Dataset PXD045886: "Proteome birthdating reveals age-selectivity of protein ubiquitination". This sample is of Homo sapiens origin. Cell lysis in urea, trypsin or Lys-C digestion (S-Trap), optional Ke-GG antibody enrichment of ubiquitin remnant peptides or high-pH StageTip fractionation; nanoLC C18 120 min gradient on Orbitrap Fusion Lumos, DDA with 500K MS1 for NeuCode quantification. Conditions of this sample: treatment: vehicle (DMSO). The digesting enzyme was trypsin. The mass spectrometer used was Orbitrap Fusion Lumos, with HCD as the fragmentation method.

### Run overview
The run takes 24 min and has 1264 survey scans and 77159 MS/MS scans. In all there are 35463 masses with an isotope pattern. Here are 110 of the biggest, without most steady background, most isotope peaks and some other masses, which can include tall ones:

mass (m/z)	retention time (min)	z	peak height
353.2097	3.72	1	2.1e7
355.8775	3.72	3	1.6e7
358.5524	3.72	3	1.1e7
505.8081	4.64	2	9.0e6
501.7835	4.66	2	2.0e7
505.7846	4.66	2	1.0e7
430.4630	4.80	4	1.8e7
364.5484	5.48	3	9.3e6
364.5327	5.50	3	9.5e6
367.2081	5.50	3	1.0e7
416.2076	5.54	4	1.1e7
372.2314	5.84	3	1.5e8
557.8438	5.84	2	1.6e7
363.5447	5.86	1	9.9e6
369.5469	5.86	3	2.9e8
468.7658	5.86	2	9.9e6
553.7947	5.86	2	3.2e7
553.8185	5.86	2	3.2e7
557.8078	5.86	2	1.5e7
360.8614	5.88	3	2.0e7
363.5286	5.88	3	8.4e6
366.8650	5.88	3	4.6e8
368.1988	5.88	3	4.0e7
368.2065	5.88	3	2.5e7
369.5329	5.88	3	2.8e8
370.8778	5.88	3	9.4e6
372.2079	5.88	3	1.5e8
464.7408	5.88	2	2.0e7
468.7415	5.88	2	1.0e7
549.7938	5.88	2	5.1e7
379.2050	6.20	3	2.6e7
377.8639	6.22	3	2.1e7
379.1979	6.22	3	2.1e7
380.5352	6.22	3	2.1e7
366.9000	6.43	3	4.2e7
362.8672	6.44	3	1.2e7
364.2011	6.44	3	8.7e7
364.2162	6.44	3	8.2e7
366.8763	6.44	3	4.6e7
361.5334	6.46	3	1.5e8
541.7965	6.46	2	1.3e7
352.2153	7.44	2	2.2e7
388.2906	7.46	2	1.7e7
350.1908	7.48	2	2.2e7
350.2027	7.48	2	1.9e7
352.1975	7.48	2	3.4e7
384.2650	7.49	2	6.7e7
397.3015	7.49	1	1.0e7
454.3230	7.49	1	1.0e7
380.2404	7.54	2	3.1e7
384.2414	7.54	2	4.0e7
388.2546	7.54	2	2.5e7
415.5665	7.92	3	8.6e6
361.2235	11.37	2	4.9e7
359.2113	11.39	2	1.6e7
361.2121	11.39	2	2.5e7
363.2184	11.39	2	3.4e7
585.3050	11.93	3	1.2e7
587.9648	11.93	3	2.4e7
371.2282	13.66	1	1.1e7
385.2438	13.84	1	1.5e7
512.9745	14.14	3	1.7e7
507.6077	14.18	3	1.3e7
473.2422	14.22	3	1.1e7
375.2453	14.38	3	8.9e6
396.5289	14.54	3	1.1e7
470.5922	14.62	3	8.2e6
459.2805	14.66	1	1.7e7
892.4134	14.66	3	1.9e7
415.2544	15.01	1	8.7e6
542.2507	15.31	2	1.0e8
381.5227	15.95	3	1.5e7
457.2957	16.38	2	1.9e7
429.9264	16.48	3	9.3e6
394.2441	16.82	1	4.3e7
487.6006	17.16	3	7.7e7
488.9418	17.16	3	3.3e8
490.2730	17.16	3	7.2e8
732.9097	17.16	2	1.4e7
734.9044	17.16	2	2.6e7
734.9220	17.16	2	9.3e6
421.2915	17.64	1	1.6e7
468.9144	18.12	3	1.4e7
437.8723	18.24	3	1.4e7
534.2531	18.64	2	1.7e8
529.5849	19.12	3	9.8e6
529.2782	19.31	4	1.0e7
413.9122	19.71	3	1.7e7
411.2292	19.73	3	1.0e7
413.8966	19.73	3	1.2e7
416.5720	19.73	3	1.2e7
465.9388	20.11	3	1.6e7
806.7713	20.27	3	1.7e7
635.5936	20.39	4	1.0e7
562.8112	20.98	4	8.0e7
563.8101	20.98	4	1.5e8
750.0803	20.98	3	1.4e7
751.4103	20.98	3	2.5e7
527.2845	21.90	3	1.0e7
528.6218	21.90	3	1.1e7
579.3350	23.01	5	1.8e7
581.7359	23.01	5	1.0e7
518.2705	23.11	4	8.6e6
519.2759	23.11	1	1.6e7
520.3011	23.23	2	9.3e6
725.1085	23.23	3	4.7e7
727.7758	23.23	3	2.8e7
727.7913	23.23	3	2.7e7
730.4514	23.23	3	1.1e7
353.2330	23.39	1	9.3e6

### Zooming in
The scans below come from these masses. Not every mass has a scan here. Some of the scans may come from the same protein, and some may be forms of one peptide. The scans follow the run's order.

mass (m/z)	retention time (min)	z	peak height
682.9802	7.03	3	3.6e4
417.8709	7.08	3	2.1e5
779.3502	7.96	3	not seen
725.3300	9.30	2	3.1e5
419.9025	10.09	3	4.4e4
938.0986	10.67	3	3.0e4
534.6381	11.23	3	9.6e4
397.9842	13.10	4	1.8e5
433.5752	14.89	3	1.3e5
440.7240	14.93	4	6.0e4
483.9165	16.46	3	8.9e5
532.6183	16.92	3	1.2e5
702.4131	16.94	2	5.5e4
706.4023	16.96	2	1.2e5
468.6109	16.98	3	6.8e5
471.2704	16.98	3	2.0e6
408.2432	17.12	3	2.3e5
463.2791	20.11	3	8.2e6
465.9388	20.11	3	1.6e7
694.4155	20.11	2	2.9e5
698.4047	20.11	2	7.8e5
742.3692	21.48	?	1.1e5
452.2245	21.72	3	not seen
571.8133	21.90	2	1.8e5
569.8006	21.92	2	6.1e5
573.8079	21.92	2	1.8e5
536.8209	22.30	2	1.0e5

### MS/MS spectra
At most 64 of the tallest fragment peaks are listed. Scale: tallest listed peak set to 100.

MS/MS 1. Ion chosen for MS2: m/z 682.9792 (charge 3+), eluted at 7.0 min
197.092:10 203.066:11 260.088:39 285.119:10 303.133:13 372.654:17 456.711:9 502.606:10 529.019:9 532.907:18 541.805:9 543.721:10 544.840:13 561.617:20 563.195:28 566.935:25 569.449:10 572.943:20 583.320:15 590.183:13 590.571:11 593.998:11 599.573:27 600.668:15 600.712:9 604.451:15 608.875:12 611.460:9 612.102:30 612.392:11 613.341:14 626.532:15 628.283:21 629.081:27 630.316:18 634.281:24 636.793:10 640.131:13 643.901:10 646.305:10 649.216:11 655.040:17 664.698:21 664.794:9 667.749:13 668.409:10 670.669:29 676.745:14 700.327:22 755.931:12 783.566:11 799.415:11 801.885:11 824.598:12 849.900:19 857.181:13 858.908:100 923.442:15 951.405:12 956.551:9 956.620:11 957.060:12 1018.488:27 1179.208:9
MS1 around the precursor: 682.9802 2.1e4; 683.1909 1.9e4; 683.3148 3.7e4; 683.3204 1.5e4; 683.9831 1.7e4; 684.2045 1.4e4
Annotated peaks:
m/z 203.066: b2
m/z 260.088: b3
m/z 630.316: y12²⁺
m/z 849.900: y17-H2O²⁺
m/z 858.908: y17²⁺
Peptide matches:
- SDGAPASDSKPGSSEAAPSSK[+114.0429] | 60%

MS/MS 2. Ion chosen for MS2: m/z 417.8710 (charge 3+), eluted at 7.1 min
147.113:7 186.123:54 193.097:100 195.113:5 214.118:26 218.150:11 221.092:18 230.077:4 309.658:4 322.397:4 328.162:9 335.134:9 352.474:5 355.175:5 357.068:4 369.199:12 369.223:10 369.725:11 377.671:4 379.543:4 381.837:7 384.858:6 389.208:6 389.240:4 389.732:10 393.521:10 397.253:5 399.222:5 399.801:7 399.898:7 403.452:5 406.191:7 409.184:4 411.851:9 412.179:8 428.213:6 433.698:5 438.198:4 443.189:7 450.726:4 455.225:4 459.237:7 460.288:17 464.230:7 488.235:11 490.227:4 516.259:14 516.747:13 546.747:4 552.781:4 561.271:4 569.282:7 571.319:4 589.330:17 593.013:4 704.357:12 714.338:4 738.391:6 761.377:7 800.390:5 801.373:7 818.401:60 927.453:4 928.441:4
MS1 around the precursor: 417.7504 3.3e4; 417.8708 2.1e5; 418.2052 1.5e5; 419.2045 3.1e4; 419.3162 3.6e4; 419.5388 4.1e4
Annotated peaks:
m/z 147.113: y1
m/z 186.123: internal NV-CO
m/z 193.097: a2
m/z 214.118: internal NV
m/z 218.150: y2
m/z 221.092: b2
m/z 230.077: internal ND
m/z 328.162: internal NVN
m/z 335.134: b3
m/z 443.189: internal NVND
m/z 450.726: y7-NH3²⁺
m/z 459.237: y7²⁺
m/z 460.288: y3
m/z 516.259: y8²⁺
m/z 571.319: y4-H2O
m/z 589.330: y4
m/z 704.357: y5
m/z 800.390: y6-H2O
m/z 801.373: y6-NH3
m/z 818.401: y6
Peptide matches:
- GYNVNDEK[+114.0429]AK | 99%

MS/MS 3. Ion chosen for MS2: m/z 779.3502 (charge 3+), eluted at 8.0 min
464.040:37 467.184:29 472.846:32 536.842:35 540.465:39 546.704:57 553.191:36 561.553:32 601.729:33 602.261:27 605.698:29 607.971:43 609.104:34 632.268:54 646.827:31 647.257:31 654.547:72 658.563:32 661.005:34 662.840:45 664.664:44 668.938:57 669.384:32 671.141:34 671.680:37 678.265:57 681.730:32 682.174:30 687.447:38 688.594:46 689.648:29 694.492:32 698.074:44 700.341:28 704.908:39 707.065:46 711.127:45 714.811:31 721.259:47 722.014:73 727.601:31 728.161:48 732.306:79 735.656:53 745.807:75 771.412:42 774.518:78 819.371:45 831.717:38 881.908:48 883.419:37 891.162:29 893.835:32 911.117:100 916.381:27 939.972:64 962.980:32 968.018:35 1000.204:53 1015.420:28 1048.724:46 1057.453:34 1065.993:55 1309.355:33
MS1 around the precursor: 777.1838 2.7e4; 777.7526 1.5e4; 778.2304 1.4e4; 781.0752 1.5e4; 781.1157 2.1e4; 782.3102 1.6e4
Annotated peaks:
m/z 881.908: b16²⁺
m/z 1065.993: y18-NH3²⁺
Peptide matches:
- TSASIILR[+10.0083]GANDFMC[+57.0215]DEMER[+10.0083] | 25%
- HKGWSPESPSAPDGGC[+57.0215]PQGGGNR at M+1 | 5%

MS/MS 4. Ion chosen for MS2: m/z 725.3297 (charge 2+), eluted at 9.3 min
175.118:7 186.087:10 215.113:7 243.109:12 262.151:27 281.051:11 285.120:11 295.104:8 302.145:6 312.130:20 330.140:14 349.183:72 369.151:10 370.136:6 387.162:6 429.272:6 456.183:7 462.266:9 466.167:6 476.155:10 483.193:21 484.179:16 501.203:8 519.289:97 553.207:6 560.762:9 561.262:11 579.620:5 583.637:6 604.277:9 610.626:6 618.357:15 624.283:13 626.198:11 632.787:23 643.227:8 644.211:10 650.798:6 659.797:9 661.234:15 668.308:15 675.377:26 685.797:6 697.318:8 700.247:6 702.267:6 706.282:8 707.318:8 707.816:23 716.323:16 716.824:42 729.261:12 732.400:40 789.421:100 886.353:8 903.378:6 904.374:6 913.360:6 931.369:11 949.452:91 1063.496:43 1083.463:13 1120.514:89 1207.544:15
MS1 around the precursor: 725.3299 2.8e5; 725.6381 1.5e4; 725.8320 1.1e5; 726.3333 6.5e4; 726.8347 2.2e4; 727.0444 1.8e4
Annotated peaks:
m/z 175.118: y1
m/z 186.087: b3
m/z 215.113: a4
m/z 243.109: b4
m/z 262.151: y2
m/z 302.145: a5
m/z 312.130: b5-H2O
m/z 330.140: b5
m/z 349.183: y3
m/z 369.151: b6-H2O
m/z 387.162: b6
m/z 462.266: y4
m/z 483.193: b7-H2O
m/z 484.179: b7-NH3
m/z 501.203: b7
m/z 519.289: y5
m/z 560.762: y12²⁺
m/z 561.262: y12²⁺ M+1
m/z 604.277: y13²⁺
m/z 618.357: y6
m/z 632.787: y14²⁺
m/z 643.227: b8-H2O
m/z 644.211: b8-NH3
m/z 659.797: y15-NH3²⁺
m/z 661.234: b8
m/z 668.308: y15²⁺
m/z 675.377: y7
m/z 700.247: b9-H2O
m/z 716.323: prec-H2O²⁺
m/z 732.400: y8
m/z 789.421: y9
m/z 903.378: a12
m/z 904.374: a12 M+1
m/z 913.360: b12-H2O
m/z 931.369: b12
m/z 949.452: y10
m/z 1063.496: y11
m/z 1083.463: b14-H2O
m/z 1120.514: y12
m/z 1207.544: y13
Peptide matches:
- GGAGSGNC[+57.0215]GGGVGISSR | 99%

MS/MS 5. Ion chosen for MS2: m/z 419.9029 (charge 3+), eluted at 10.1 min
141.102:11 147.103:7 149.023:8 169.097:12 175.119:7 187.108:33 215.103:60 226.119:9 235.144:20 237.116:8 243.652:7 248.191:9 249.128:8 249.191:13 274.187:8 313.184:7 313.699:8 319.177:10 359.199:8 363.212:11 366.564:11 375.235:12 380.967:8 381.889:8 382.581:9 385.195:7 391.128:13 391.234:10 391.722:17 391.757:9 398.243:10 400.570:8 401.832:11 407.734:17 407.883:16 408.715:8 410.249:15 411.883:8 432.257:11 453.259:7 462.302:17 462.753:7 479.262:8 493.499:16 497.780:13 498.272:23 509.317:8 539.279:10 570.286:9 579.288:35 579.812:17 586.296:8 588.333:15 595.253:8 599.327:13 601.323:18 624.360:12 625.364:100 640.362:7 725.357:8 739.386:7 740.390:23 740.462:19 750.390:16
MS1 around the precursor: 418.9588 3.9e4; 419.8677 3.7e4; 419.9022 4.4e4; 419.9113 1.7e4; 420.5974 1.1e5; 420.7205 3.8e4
Annotated peaks: none
Peptide matches: no reliable match

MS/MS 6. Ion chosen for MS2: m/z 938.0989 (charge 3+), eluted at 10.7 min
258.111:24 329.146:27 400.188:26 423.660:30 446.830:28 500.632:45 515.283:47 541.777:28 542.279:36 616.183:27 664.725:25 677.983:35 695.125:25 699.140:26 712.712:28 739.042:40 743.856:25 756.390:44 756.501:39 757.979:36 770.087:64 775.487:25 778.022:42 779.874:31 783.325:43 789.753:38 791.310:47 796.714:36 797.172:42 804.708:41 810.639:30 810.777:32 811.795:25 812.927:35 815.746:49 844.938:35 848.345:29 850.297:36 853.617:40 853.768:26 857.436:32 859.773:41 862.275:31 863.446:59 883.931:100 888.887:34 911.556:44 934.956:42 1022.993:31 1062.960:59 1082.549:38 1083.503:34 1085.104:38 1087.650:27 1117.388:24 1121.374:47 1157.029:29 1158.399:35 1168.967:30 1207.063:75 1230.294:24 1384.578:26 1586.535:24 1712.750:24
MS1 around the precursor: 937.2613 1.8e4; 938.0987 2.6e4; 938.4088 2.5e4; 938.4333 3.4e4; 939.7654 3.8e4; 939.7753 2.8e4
Annotated peaks:
m/z 258.111: b3
m/z 329.146: b4
m/z 400.188: b5
m/z 515.283: y5
m/z 541.777: y11²⁺
m/z 542.279: y11²⁺ M+1
m/z 857.436: y9
m/z 883.931: y16²⁺
m/z 1082.549: y11
m/z 1083.503: y20-NH3²⁺
m/z 1207.063: y22²⁺
Peptide matches:
- AEGAATEEEGTPK[+114.0429]ESEPQAAAEPAEAK | 90%

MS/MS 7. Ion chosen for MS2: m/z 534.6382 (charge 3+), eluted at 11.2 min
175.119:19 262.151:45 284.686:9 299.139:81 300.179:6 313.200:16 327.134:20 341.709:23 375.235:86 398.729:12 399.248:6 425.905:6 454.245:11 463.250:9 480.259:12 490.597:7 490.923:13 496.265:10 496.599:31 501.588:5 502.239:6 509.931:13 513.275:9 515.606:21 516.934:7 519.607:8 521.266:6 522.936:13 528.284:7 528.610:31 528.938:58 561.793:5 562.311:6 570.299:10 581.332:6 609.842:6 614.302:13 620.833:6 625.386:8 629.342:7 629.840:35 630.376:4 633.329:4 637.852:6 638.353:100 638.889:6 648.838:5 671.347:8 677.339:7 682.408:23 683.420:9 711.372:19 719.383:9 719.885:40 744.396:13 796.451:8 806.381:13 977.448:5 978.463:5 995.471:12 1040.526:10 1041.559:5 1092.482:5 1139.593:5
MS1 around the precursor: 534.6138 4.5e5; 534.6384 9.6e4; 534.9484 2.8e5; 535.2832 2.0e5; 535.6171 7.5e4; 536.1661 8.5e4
Annotated peaks: none
Peptide matches: no peptide assigned

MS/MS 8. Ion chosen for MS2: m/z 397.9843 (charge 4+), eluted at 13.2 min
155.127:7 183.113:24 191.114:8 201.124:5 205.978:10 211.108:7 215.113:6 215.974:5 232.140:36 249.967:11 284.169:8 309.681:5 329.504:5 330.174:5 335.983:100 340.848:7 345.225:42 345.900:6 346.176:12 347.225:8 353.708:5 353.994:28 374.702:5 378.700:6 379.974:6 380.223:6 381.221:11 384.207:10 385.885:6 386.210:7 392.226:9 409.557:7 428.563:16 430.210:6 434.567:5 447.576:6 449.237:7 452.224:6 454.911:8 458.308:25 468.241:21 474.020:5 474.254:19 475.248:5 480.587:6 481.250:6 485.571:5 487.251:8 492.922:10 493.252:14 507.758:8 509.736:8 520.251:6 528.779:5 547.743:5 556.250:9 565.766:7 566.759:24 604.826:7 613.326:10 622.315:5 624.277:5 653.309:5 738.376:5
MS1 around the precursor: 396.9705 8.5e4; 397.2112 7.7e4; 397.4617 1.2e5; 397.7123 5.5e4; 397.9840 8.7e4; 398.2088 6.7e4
Annotated peaks: none
Peptide matches: none found

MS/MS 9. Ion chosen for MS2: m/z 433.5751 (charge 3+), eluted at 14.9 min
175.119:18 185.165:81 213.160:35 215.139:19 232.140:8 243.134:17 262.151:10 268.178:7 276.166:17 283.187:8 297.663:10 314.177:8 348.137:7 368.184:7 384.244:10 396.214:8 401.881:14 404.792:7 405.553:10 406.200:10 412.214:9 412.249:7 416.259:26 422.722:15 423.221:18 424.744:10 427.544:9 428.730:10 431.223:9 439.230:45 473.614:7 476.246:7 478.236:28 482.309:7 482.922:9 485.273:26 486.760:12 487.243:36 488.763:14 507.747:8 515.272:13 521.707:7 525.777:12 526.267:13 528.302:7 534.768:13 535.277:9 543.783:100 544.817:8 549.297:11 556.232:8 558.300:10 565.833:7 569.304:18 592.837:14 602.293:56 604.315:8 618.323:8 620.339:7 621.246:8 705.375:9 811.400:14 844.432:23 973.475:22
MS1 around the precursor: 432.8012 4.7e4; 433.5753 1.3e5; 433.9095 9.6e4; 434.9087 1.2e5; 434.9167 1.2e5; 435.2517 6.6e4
Annotated peaks:
m/z 175.119: y1
m/z 185.165: a2
m/z 213.160: b2
m/z 215.139: internal IE-CO
m/z 243.134: internal IE
m/z 276.166: y2
m/z 422.722: y5²⁺
m/z 439.230: y3
m/z 478.236: y6-H2O²⁺
m/z 485.273: internal IEK[+114.0429]
m/z 487.243: y6²⁺
m/z 543.783: y7²⁺
m/z 602.293: y4
m/z 844.432: y5
m/z 973.475: y6
Peptide matches:
- VIIEK[+114.0429]YYTR | 99%

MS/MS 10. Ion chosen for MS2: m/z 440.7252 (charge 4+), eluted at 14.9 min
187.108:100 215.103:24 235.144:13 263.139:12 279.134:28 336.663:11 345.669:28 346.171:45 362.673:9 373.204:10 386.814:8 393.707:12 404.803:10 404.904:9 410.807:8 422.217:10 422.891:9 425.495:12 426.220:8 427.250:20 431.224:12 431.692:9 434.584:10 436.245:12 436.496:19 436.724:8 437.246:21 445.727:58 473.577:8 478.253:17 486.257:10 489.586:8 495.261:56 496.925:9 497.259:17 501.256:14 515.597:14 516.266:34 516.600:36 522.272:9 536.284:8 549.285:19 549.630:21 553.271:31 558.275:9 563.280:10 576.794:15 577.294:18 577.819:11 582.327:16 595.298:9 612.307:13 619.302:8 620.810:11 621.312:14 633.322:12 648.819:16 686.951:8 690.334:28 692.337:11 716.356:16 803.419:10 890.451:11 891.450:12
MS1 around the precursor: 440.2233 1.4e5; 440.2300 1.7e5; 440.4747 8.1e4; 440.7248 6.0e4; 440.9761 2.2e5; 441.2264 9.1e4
Annotated peaks: none
Peptide matches: unassigned

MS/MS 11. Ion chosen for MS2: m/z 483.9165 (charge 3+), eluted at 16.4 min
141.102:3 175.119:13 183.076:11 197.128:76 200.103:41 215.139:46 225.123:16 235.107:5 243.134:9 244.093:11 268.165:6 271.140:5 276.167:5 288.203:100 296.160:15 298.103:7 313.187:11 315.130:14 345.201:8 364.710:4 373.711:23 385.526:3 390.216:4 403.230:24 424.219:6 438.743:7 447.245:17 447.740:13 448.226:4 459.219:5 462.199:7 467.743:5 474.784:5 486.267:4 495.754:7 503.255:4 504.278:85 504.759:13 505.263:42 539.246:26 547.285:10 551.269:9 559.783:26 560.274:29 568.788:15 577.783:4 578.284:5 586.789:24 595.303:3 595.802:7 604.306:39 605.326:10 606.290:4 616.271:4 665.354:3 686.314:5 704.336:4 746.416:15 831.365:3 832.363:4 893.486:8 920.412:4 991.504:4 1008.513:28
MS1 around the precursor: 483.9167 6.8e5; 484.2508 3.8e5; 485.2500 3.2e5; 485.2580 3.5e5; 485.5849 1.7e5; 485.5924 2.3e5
Annotated peaks:
m/z 175.119: y1
m/z 200.103: internal AQ
m/z 215.139: a2
m/z 225.123: b2-H2O
m/z 243.134: b2
m/z 244.093: internal QD
m/z 288.203: y2
m/z 296.160: b3-H2O
m/z 313.187: internal IAQ
m/z 315.130: internal AQD
m/z 364.710: y5-H2O²⁺
m/z 373.711: y5²⁺
m/z 390.216: internal FK[+114.0429]
m/z 403.230: y3
m/z 424.219: b4-H2O
m/z 447.245: y6²⁺
m/z 459.219: internal K[+114.0429]TD
m/z 462.199: internal AQDF
m/z 486.267: y4-H2O
m/z 495.754: y7-H2O²⁺
m/z 504.278: y4
m/z 504.759: y7²⁺
m/z 539.246: b5-H2O
m/z 559.783: y8-H2O²⁺
m/z 560.274: y8-NH3²⁺
m/z 568.788: y8²⁺
m/z 595.303: y9-H2O²⁺
m/z 604.306: y9²⁺
m/z 606.290: internal DFK[+114.0429]T
m/z 686.314: b6-H2O
m/z 746.416: y5
m/z 893.486: y6
m/z 1008.513: y7
Peptide matches:
- EIAQDFK[+114.0429]TDLR | 99%

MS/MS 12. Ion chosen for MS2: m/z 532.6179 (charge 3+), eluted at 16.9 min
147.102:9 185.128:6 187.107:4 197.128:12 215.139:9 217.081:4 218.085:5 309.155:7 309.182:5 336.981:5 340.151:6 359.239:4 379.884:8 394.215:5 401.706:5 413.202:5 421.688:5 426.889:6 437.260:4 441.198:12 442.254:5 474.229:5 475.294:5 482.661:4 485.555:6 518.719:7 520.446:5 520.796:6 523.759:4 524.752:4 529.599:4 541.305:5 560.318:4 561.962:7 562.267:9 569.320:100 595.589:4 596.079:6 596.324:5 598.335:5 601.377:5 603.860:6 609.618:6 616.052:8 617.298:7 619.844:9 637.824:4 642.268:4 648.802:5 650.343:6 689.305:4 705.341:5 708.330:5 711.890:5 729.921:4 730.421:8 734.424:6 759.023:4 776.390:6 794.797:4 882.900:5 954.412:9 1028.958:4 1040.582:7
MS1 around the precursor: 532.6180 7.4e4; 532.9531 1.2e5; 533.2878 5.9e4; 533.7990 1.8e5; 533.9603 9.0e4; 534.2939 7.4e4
Annotated peaks:
m/z 215.139: a2
m/z 309.155: internal PPN
m/z 340.151: b3-H2O
m/z 359.239: y3
m/z 441.198: b4-H2O
m/z 520.796: y8²⁺
m/z 560.318: y9-H2O²⁺
m/z 569.320: y9²⁺
m/z 601.377: y4
m/z 619.844: y10²⁺
m/z 730.421: y5
m/z 1040.582: y8
Peptide matches:
- ELDTPPNVEK[+114.0429]ALR | 99%

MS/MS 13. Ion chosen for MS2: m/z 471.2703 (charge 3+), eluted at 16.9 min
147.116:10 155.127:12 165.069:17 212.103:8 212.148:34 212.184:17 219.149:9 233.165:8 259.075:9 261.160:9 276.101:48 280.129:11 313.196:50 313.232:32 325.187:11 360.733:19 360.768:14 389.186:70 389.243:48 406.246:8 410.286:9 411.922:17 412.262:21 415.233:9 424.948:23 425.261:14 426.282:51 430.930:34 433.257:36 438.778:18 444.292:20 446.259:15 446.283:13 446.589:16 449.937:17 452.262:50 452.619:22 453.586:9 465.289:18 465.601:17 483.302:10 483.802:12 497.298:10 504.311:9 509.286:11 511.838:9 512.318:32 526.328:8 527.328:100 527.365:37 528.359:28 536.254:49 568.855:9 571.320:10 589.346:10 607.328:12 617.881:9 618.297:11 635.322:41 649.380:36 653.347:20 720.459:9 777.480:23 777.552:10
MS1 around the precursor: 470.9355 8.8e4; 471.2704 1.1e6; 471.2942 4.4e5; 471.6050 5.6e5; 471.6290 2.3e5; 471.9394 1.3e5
Annotated peaks:
m/z 155.127: y1
m/z 212.148: y2
m/z 313.196: y3
m/z 389.186: internal M[+15.9949]QI
m/z 426.282: y4
m/z 433.257: y11³⁺
m/z 446.283: y8-H2O²⁺
m/z 449.937: prec-CH4SO³⁺
m/z 452.262: y12³⁺
m/z 511.838: y9²⁺
m/z 527.328: y5
m/z 536.254: internal M[+15.9949]QIF
m/z 649.380: y11²⁺
Peptide matches:
- GGM[+15.9949]QIFVK[+8.0142]TLTGK[+8.0142] | 99%

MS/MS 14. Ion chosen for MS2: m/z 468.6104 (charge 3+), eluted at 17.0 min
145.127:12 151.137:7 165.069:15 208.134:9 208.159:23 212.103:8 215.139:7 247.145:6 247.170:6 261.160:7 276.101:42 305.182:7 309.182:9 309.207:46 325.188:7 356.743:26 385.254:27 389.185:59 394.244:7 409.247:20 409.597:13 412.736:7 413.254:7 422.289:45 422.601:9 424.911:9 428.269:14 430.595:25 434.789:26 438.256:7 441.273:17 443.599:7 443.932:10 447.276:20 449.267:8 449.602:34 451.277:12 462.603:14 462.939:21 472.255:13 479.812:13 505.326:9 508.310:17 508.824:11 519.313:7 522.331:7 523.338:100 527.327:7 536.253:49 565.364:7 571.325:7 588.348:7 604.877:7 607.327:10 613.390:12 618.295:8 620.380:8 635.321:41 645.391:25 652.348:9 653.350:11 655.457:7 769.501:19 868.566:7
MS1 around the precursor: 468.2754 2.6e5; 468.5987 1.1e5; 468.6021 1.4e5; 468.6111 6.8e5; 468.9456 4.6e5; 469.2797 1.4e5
Relative to scan 13, this peptide measures about 7.98 Da lighter. Moved by the same mass, divided by the ion's charge: scan 13's y11²⁺ to 645.391, y11³⁺ to 430.595, y12³⁺ to 449.602.
Annotated peaks:
m/z 151.137: y1
m/z 208.159: y2
m/z 309.207: y3
m/z 389.185: internal M[+15.9949]QI
m/z 422.289: y4
m/z 430.595: y11³⁺
m/z 447.276: prec-CH4SO³⁺
m/z 449.602: y12³⁺
m/z 462.603: prec-H2O³⁺
m/z 462.939: prec-NH3³⁺
m/z 505.326: y5-H2O
m/z 523.338: y5
m/z 536.253: internal M[+15.9949]QIF
m/z 613.390: y11-CH4SO²⁺
m/z 645.391: y11²⁺
m/z 655.457: y6
Peptide matches:
- GGM[+15.9949]QIFVK[+4.0251]TLTGK[+4.0251] | 99%

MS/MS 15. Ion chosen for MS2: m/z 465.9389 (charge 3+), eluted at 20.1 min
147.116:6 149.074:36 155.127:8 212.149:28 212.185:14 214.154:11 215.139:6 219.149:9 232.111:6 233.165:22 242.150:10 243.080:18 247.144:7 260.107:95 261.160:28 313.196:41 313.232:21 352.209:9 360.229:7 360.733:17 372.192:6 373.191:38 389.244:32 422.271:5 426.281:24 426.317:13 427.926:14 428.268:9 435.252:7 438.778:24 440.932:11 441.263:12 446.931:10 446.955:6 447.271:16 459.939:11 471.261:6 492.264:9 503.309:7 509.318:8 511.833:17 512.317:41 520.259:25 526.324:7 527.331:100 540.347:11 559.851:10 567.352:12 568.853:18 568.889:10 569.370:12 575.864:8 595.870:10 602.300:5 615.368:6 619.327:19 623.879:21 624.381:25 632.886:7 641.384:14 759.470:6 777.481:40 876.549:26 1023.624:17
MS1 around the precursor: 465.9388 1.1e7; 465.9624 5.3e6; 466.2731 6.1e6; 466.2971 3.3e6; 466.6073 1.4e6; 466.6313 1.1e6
Against scan 13, this peptide measures about 15.99 Da lighter. The peaks in common include scan 13's y1, y2, y3, y4, y5 and y9²⁺. Moved by the same mass, divided by the ion's charge: scan 13's y11²⁺ to 641.384, y11³⁺ to 427.926, y12³⁺ to 446.931.
Annotated peaks:
m/z 155.127: y1
m/z 212.149: y2
m/z 313.196: y3
m/z 360.229: internal IFV
m/z 373.191: internal MQI
m/z 426.281: y4
m/z 427.926: y11³⁺
m/z 446.931: y12³⁺
m/z 459.939: prec-H2O³⁺
m/z 509.318: y5-H2O
m/z 511.833: y9²⁺
m/z 520.259: internal MQIF
m/z 527.331: y5
m/z 567.352: y10-NH3²⁺
m/z 575.864: y10²⁺
m/z 641.384: y11²⁺
Peptide matches:
- GGMQIFVK[+8.0142]TLTGK[+8.0142] | 99%

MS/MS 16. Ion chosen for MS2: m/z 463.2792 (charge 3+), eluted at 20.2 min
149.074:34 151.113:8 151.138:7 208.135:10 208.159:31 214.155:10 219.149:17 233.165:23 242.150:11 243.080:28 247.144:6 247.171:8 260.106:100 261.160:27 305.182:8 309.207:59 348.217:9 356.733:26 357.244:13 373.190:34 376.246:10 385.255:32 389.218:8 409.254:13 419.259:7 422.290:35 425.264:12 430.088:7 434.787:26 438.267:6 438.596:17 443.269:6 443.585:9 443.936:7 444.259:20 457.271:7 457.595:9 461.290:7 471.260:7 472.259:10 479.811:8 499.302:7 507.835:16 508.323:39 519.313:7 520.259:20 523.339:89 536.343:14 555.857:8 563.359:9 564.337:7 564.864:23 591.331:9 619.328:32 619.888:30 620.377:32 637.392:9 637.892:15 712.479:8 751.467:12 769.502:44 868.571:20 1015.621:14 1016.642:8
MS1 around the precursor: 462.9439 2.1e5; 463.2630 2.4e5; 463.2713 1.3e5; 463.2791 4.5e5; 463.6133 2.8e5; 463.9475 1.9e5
Relative to scan 14, the neutral mass is about 15.99 Da lighter. Shared peaks include that scan's y1, y2, y3, y4 and y5. Shifted by that mass, divided by the ion's charge: scan 14's y11²⁺ to 637.392, y11³⁺ to 425.264.
Annotated peaks:
m/z 151.138: y1
m/z 208.159: y2
m/z 309.207: y3
m/z 373.190: internal MQI
m/z 389.218: internal QIF
m/z 422.290: y4
m/z 425.264: y11³⁺
m/z 457.271: prec-H2O³⁺
m/z 520.259: internal MQIF
m/z 523.339: y5
m/z 563.359: y10-NH3²⁺
m/z 637.392: y11²⁺
Peptide matches:
- GGMQIFVK[+4.0251]TLTGK[+4.0251] | 99%

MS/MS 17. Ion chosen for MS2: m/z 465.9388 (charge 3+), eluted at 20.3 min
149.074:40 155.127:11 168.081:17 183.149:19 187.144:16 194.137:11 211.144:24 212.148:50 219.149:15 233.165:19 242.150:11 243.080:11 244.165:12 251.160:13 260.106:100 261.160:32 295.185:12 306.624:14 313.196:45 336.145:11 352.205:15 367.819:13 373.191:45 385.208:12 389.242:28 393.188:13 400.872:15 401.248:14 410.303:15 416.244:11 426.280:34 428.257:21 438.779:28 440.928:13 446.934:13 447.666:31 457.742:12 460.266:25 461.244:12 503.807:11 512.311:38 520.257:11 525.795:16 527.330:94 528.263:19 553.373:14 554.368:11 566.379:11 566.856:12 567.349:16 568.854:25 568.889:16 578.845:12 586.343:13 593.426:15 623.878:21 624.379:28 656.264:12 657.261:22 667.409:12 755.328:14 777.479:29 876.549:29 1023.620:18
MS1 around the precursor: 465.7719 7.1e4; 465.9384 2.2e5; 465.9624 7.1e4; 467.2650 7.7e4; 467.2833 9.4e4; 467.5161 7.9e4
The same precursor as scan 15 and at about the same time. Shared peaks include scan 15's y1, y2, y3, y4, y5 and y12³⁺.
Annotated peaks:
m/z 155.127: y1
m/z 194.137: y2-H2O
m/z 212.148: y2
m/z 295.185: y3-H2O
m/z 313.196: y3
m/z 373.191: internal MQI
m/z 426.280: y4
m/z 446.934: y12³⁺
m/z 460.266: prec-NH3³⁺
m/z 520.257: internal MQIF
m/z 527.330: y5
m/z 566.856: y10-H2O²⁺
m/z 567.349: y10-NH3²⁺
Peptide matches:
- GGMQIFVK[+8.0142]TLTGK[+8.0142] | 75%

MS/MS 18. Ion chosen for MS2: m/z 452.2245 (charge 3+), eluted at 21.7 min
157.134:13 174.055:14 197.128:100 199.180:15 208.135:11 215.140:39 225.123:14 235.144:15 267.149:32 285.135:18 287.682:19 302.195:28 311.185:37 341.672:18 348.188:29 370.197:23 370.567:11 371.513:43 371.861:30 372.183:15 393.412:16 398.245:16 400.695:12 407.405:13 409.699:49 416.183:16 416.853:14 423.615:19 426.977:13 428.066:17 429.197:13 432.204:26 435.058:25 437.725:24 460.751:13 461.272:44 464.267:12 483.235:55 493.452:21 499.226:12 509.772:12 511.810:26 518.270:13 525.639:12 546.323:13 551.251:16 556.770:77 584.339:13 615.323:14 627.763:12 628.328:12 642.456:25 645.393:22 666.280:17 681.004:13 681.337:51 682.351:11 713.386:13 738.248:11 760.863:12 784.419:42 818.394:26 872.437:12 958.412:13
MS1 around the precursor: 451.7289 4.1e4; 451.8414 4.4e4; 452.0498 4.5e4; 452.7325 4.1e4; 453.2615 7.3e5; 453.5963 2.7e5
Annotated peaks:
m/z 215.140: a2
m/z 225.123: b2-H2O
m/z 302.195: y2
m/z 371.513: y8³⁺
m/z 400.695: y6-H2O²⁺
m/z 409.699: y6²⁺
m/z 432.204: internal FFH
m/z 483.235: y7²⁺
m/z 518.270: y4
m/z 556.770: y8²⁺
m/z 681.337: y5
m/z 818.394: y6
Peptide matches:
- EIFFHYSEFK[+8.0142] | 99%

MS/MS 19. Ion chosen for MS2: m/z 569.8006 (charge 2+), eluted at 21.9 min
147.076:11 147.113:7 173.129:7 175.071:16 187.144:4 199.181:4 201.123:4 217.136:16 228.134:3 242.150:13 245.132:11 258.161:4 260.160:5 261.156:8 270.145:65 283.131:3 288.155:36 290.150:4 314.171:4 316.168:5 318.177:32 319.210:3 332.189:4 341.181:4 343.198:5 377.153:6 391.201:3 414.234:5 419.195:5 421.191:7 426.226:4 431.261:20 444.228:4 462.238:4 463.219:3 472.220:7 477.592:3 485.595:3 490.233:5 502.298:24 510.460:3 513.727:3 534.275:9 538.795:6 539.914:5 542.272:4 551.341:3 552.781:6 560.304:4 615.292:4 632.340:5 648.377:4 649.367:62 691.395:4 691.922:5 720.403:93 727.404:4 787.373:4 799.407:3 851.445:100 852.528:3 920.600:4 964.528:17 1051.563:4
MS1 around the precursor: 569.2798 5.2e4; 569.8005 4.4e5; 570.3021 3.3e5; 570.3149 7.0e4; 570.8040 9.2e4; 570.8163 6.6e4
Annotated peaks:
m/z 147.076: a2
m/z 147.113: y1
m/z 173.129: internal SI-CO
m/z 175.071: b2
m/z 201.123: internal SI
m/z 217.136: internal IM-CO
m/z 242.150: internal AIG
m/z 245.132: internal IM
m/z 260.160: a3
m/z 261.156: y2
m/z 270.145: b3-H2O
m/z 288.155: b3
m/z 290.150: internal AFA
m/z 316.168: internal IMA
m/z 318.177: y3
m/z 391.201: a4
m/z 414.234: y4-NH3
m/z 419.195: b4
m/z 421.191: internal MAFA
m/z 426.226: y8²⁺
m/z 431.261: y4
m/z 462.238: a5
m/z 472.220: b5-H2O
m/z 490.233: b5
m/z 502.298: y5
m/z 632.340: y6-NH3
m/z 649.367: y6
m/z 720.403: y7
m/z 851.445: y8
m/z 964.528: y9
m/z 1051.563: y10
Peptide matches:
- SSIMAFAIGNK | 99%

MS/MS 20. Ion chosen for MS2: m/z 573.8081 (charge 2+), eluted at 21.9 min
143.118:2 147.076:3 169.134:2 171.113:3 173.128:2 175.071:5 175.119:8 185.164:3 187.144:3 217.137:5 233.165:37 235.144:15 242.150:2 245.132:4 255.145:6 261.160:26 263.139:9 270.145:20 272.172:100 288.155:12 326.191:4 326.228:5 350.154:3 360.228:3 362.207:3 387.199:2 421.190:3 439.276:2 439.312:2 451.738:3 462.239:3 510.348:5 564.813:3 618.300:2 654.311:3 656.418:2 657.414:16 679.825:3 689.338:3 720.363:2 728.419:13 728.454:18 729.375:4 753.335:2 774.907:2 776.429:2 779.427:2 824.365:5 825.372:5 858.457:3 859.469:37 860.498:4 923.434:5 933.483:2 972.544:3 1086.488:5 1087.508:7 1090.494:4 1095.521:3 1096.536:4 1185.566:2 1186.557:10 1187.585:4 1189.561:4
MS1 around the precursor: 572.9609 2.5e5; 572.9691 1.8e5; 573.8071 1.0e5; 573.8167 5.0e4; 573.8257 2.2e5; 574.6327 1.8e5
Against scan 19, the neutral mass is about 8.01 Da heavier. The peaks in common include scan 19's b2 and b3. Shifted by that mass: that scan's y3 to 326.191, y4 to 439.276, y7 to 728.419, y9 to 972.544.
Annotated peaks:
m/z 147.076: a2
m/z 175.071: b2
m/z 242.150: internal AIG
m/z 270.145: b3-H2O
m/z 288.155: b3
m/z 326.191: y3
m/z 350.154: internal MAF
m/z 421.190: internal MAFA
m/z 439.276: y4
m/z 728.419: y7
m/z 972.544: y9
Peptide matches:
- SSIMAFAIGNK[+8.0142] | 99%

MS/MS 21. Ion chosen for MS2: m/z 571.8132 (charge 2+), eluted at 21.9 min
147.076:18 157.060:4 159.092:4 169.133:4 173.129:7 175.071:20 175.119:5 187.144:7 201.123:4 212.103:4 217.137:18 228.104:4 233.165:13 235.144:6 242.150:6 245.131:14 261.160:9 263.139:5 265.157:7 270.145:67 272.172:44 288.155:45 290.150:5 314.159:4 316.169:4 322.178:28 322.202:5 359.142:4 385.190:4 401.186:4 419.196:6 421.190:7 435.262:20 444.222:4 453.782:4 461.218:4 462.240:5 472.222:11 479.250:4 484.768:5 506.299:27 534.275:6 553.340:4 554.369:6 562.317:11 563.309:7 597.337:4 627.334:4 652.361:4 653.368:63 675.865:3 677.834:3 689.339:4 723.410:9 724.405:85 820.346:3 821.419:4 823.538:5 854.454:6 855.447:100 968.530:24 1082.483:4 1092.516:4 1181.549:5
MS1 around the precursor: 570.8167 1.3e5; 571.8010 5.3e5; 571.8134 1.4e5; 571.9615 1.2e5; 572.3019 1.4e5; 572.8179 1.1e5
Annotated peaks:
m/z 147.076: a2
m/z 157.060: b2-H2O
m/z 175.071: b2
m/z 242.150: internal AIG
m/z 270.145: b3-H2O
m/z 288.155: b3
m/z 290.150: internal AFA
m/z 316.169: internal IMA
m/z 322.202: y3
m/z 401.186: b4-H2O
m/z 419.196: b4
m/z 421.190: internal MAFA
m/z 472.222: b5-H2O
m/z 821.419: b8
Peptide matches:
- SSIMAFAIGNK[+4.0251] | 25%

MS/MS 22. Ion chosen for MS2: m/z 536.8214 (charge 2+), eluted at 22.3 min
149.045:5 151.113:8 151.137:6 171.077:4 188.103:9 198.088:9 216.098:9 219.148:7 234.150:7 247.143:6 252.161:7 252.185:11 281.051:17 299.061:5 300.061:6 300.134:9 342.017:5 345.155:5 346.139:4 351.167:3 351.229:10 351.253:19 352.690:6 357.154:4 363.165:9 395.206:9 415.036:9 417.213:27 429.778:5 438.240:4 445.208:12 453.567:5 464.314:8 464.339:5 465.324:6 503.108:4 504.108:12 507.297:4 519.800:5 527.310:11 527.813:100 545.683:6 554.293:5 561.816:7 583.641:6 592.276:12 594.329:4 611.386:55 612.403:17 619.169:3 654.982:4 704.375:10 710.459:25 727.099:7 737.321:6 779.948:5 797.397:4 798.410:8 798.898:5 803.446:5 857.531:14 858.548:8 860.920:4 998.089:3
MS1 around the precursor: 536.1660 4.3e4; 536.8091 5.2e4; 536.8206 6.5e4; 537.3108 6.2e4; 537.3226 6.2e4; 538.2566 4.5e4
Annotated peaks:
m/z 151.137: y1
m/z 188.103: a2
m/z 198.088: b2-H2O
m/z 216.098: b2
m/z 252.185: y2
m/z 345.155: b3-H2O
m/z 346.139: b3-NH3
m/z 351.253: y3
m/z 363.165: b3
m/z 445.208: b4-NH3
m/z 464.339: y4
m/z 507.297: internal FVFI
m/z 527.813: prec-H2O²⁺
m/z 592.276: b5-NH3
m/z 704.375: b6-H2O
m/z 803.446: b7-H2O
m/z 857.531: y7
Peptide matches:
- QSFVFIVTK[+4.0251] | 99%

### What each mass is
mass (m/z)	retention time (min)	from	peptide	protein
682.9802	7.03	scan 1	SDGAPASDSKPGSSEAAPSSK[+114.0429] (uncertain)	BASP1, if the peptide is right
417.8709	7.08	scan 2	GYNVNDEK[+114.0429]AK	BASP1
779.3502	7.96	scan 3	TSASIILR[+10.0083]GANDFMC[+57.0215]DEMER[+10.0083] (only a guess)	TCP1, if the peptide is right
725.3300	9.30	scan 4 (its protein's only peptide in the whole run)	GGAGSGNC[+57.0215]GGGVGISSR	ZNF654 (rests on one peptide)
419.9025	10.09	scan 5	unassigned	-
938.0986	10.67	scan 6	AEGAATEEEGTPK[+114.0429]ESEPQAAAEPAEAK	BASP1
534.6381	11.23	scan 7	unassigned	-
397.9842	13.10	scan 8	unassigned	-
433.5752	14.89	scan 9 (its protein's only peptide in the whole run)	VIIEK[+114.0429]YYTR	RPS17 (rests on one peptide)
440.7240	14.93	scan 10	unassigned	-
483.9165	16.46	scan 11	EIAQDFK[+114.0429]TDLR	H3-3A (or a close relative)
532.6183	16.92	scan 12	ELDTPPNVEK[+114.0429]ALR	PLXNA3
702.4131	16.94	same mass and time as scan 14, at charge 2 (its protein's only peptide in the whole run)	GGM[+15.9949]QIFVK[+4.0251]TLTGK[+4.0251]	UBC (or a close relative) (rests on one peptide)
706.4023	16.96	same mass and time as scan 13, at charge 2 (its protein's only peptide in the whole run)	GGM[+15.9949]QIFVK[+8.0142]TLTGK[+8.0142]	UBC (or a close relative) (rests on one peptide)
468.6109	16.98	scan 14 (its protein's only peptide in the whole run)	GGM[+15.9949]QIFVK[+4.0251]TLTGK[+4.0251]	UBC (or a close relative) (rests on one peptide)
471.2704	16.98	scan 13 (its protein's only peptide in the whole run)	GGM[+15.9949]QIFVK[+8.0142]TLTGK[+8.0142]	UBC (or a close relative) (rests on one peptide)
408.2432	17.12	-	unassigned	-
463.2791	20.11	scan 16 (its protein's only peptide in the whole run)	GGMQIFVK[+4.0251]TLTGK[+4.0251]	UBC (or a close relative) (rests on one peptide)
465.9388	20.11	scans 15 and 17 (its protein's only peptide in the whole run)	GGMQIFVK[+8.0142]TLTGK[+8.0142]	UBC (or a close relative) (rests on one peptide)
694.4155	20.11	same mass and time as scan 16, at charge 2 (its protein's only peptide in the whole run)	GGMQIFVK[+4.0251]TLTGK[+4.0251]	UBC (or a close relative) (rests on one peptide)
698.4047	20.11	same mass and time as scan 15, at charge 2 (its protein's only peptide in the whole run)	GGMQIFVK[+8.0142]TLTGK[+8.0142]	UBC (or a close relative) (rests on one peptide)
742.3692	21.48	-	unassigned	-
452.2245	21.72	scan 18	EIFFHYSEFK[+8.0142]	CSDE1
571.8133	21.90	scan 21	SSIMAFAIGNK[+4.0251] (only a guess)	COL6A3, if the peptide is right
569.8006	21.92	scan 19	SSIMAFAIGNK	COL6A3
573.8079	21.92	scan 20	SSIMAFAIGNK[+8.0142]	COL6A3
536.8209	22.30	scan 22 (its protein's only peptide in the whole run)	QSFVFIVTK[+4.0251]	PPCS (rests on one peptide)

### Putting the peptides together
- Scans 2 and 6: 2 peptides of Brain acid soluble protein 1 (BASP1, P80723). These scans cover residues 11-20 and 26-52 of its 227 residues. Scan 1 may belong here too.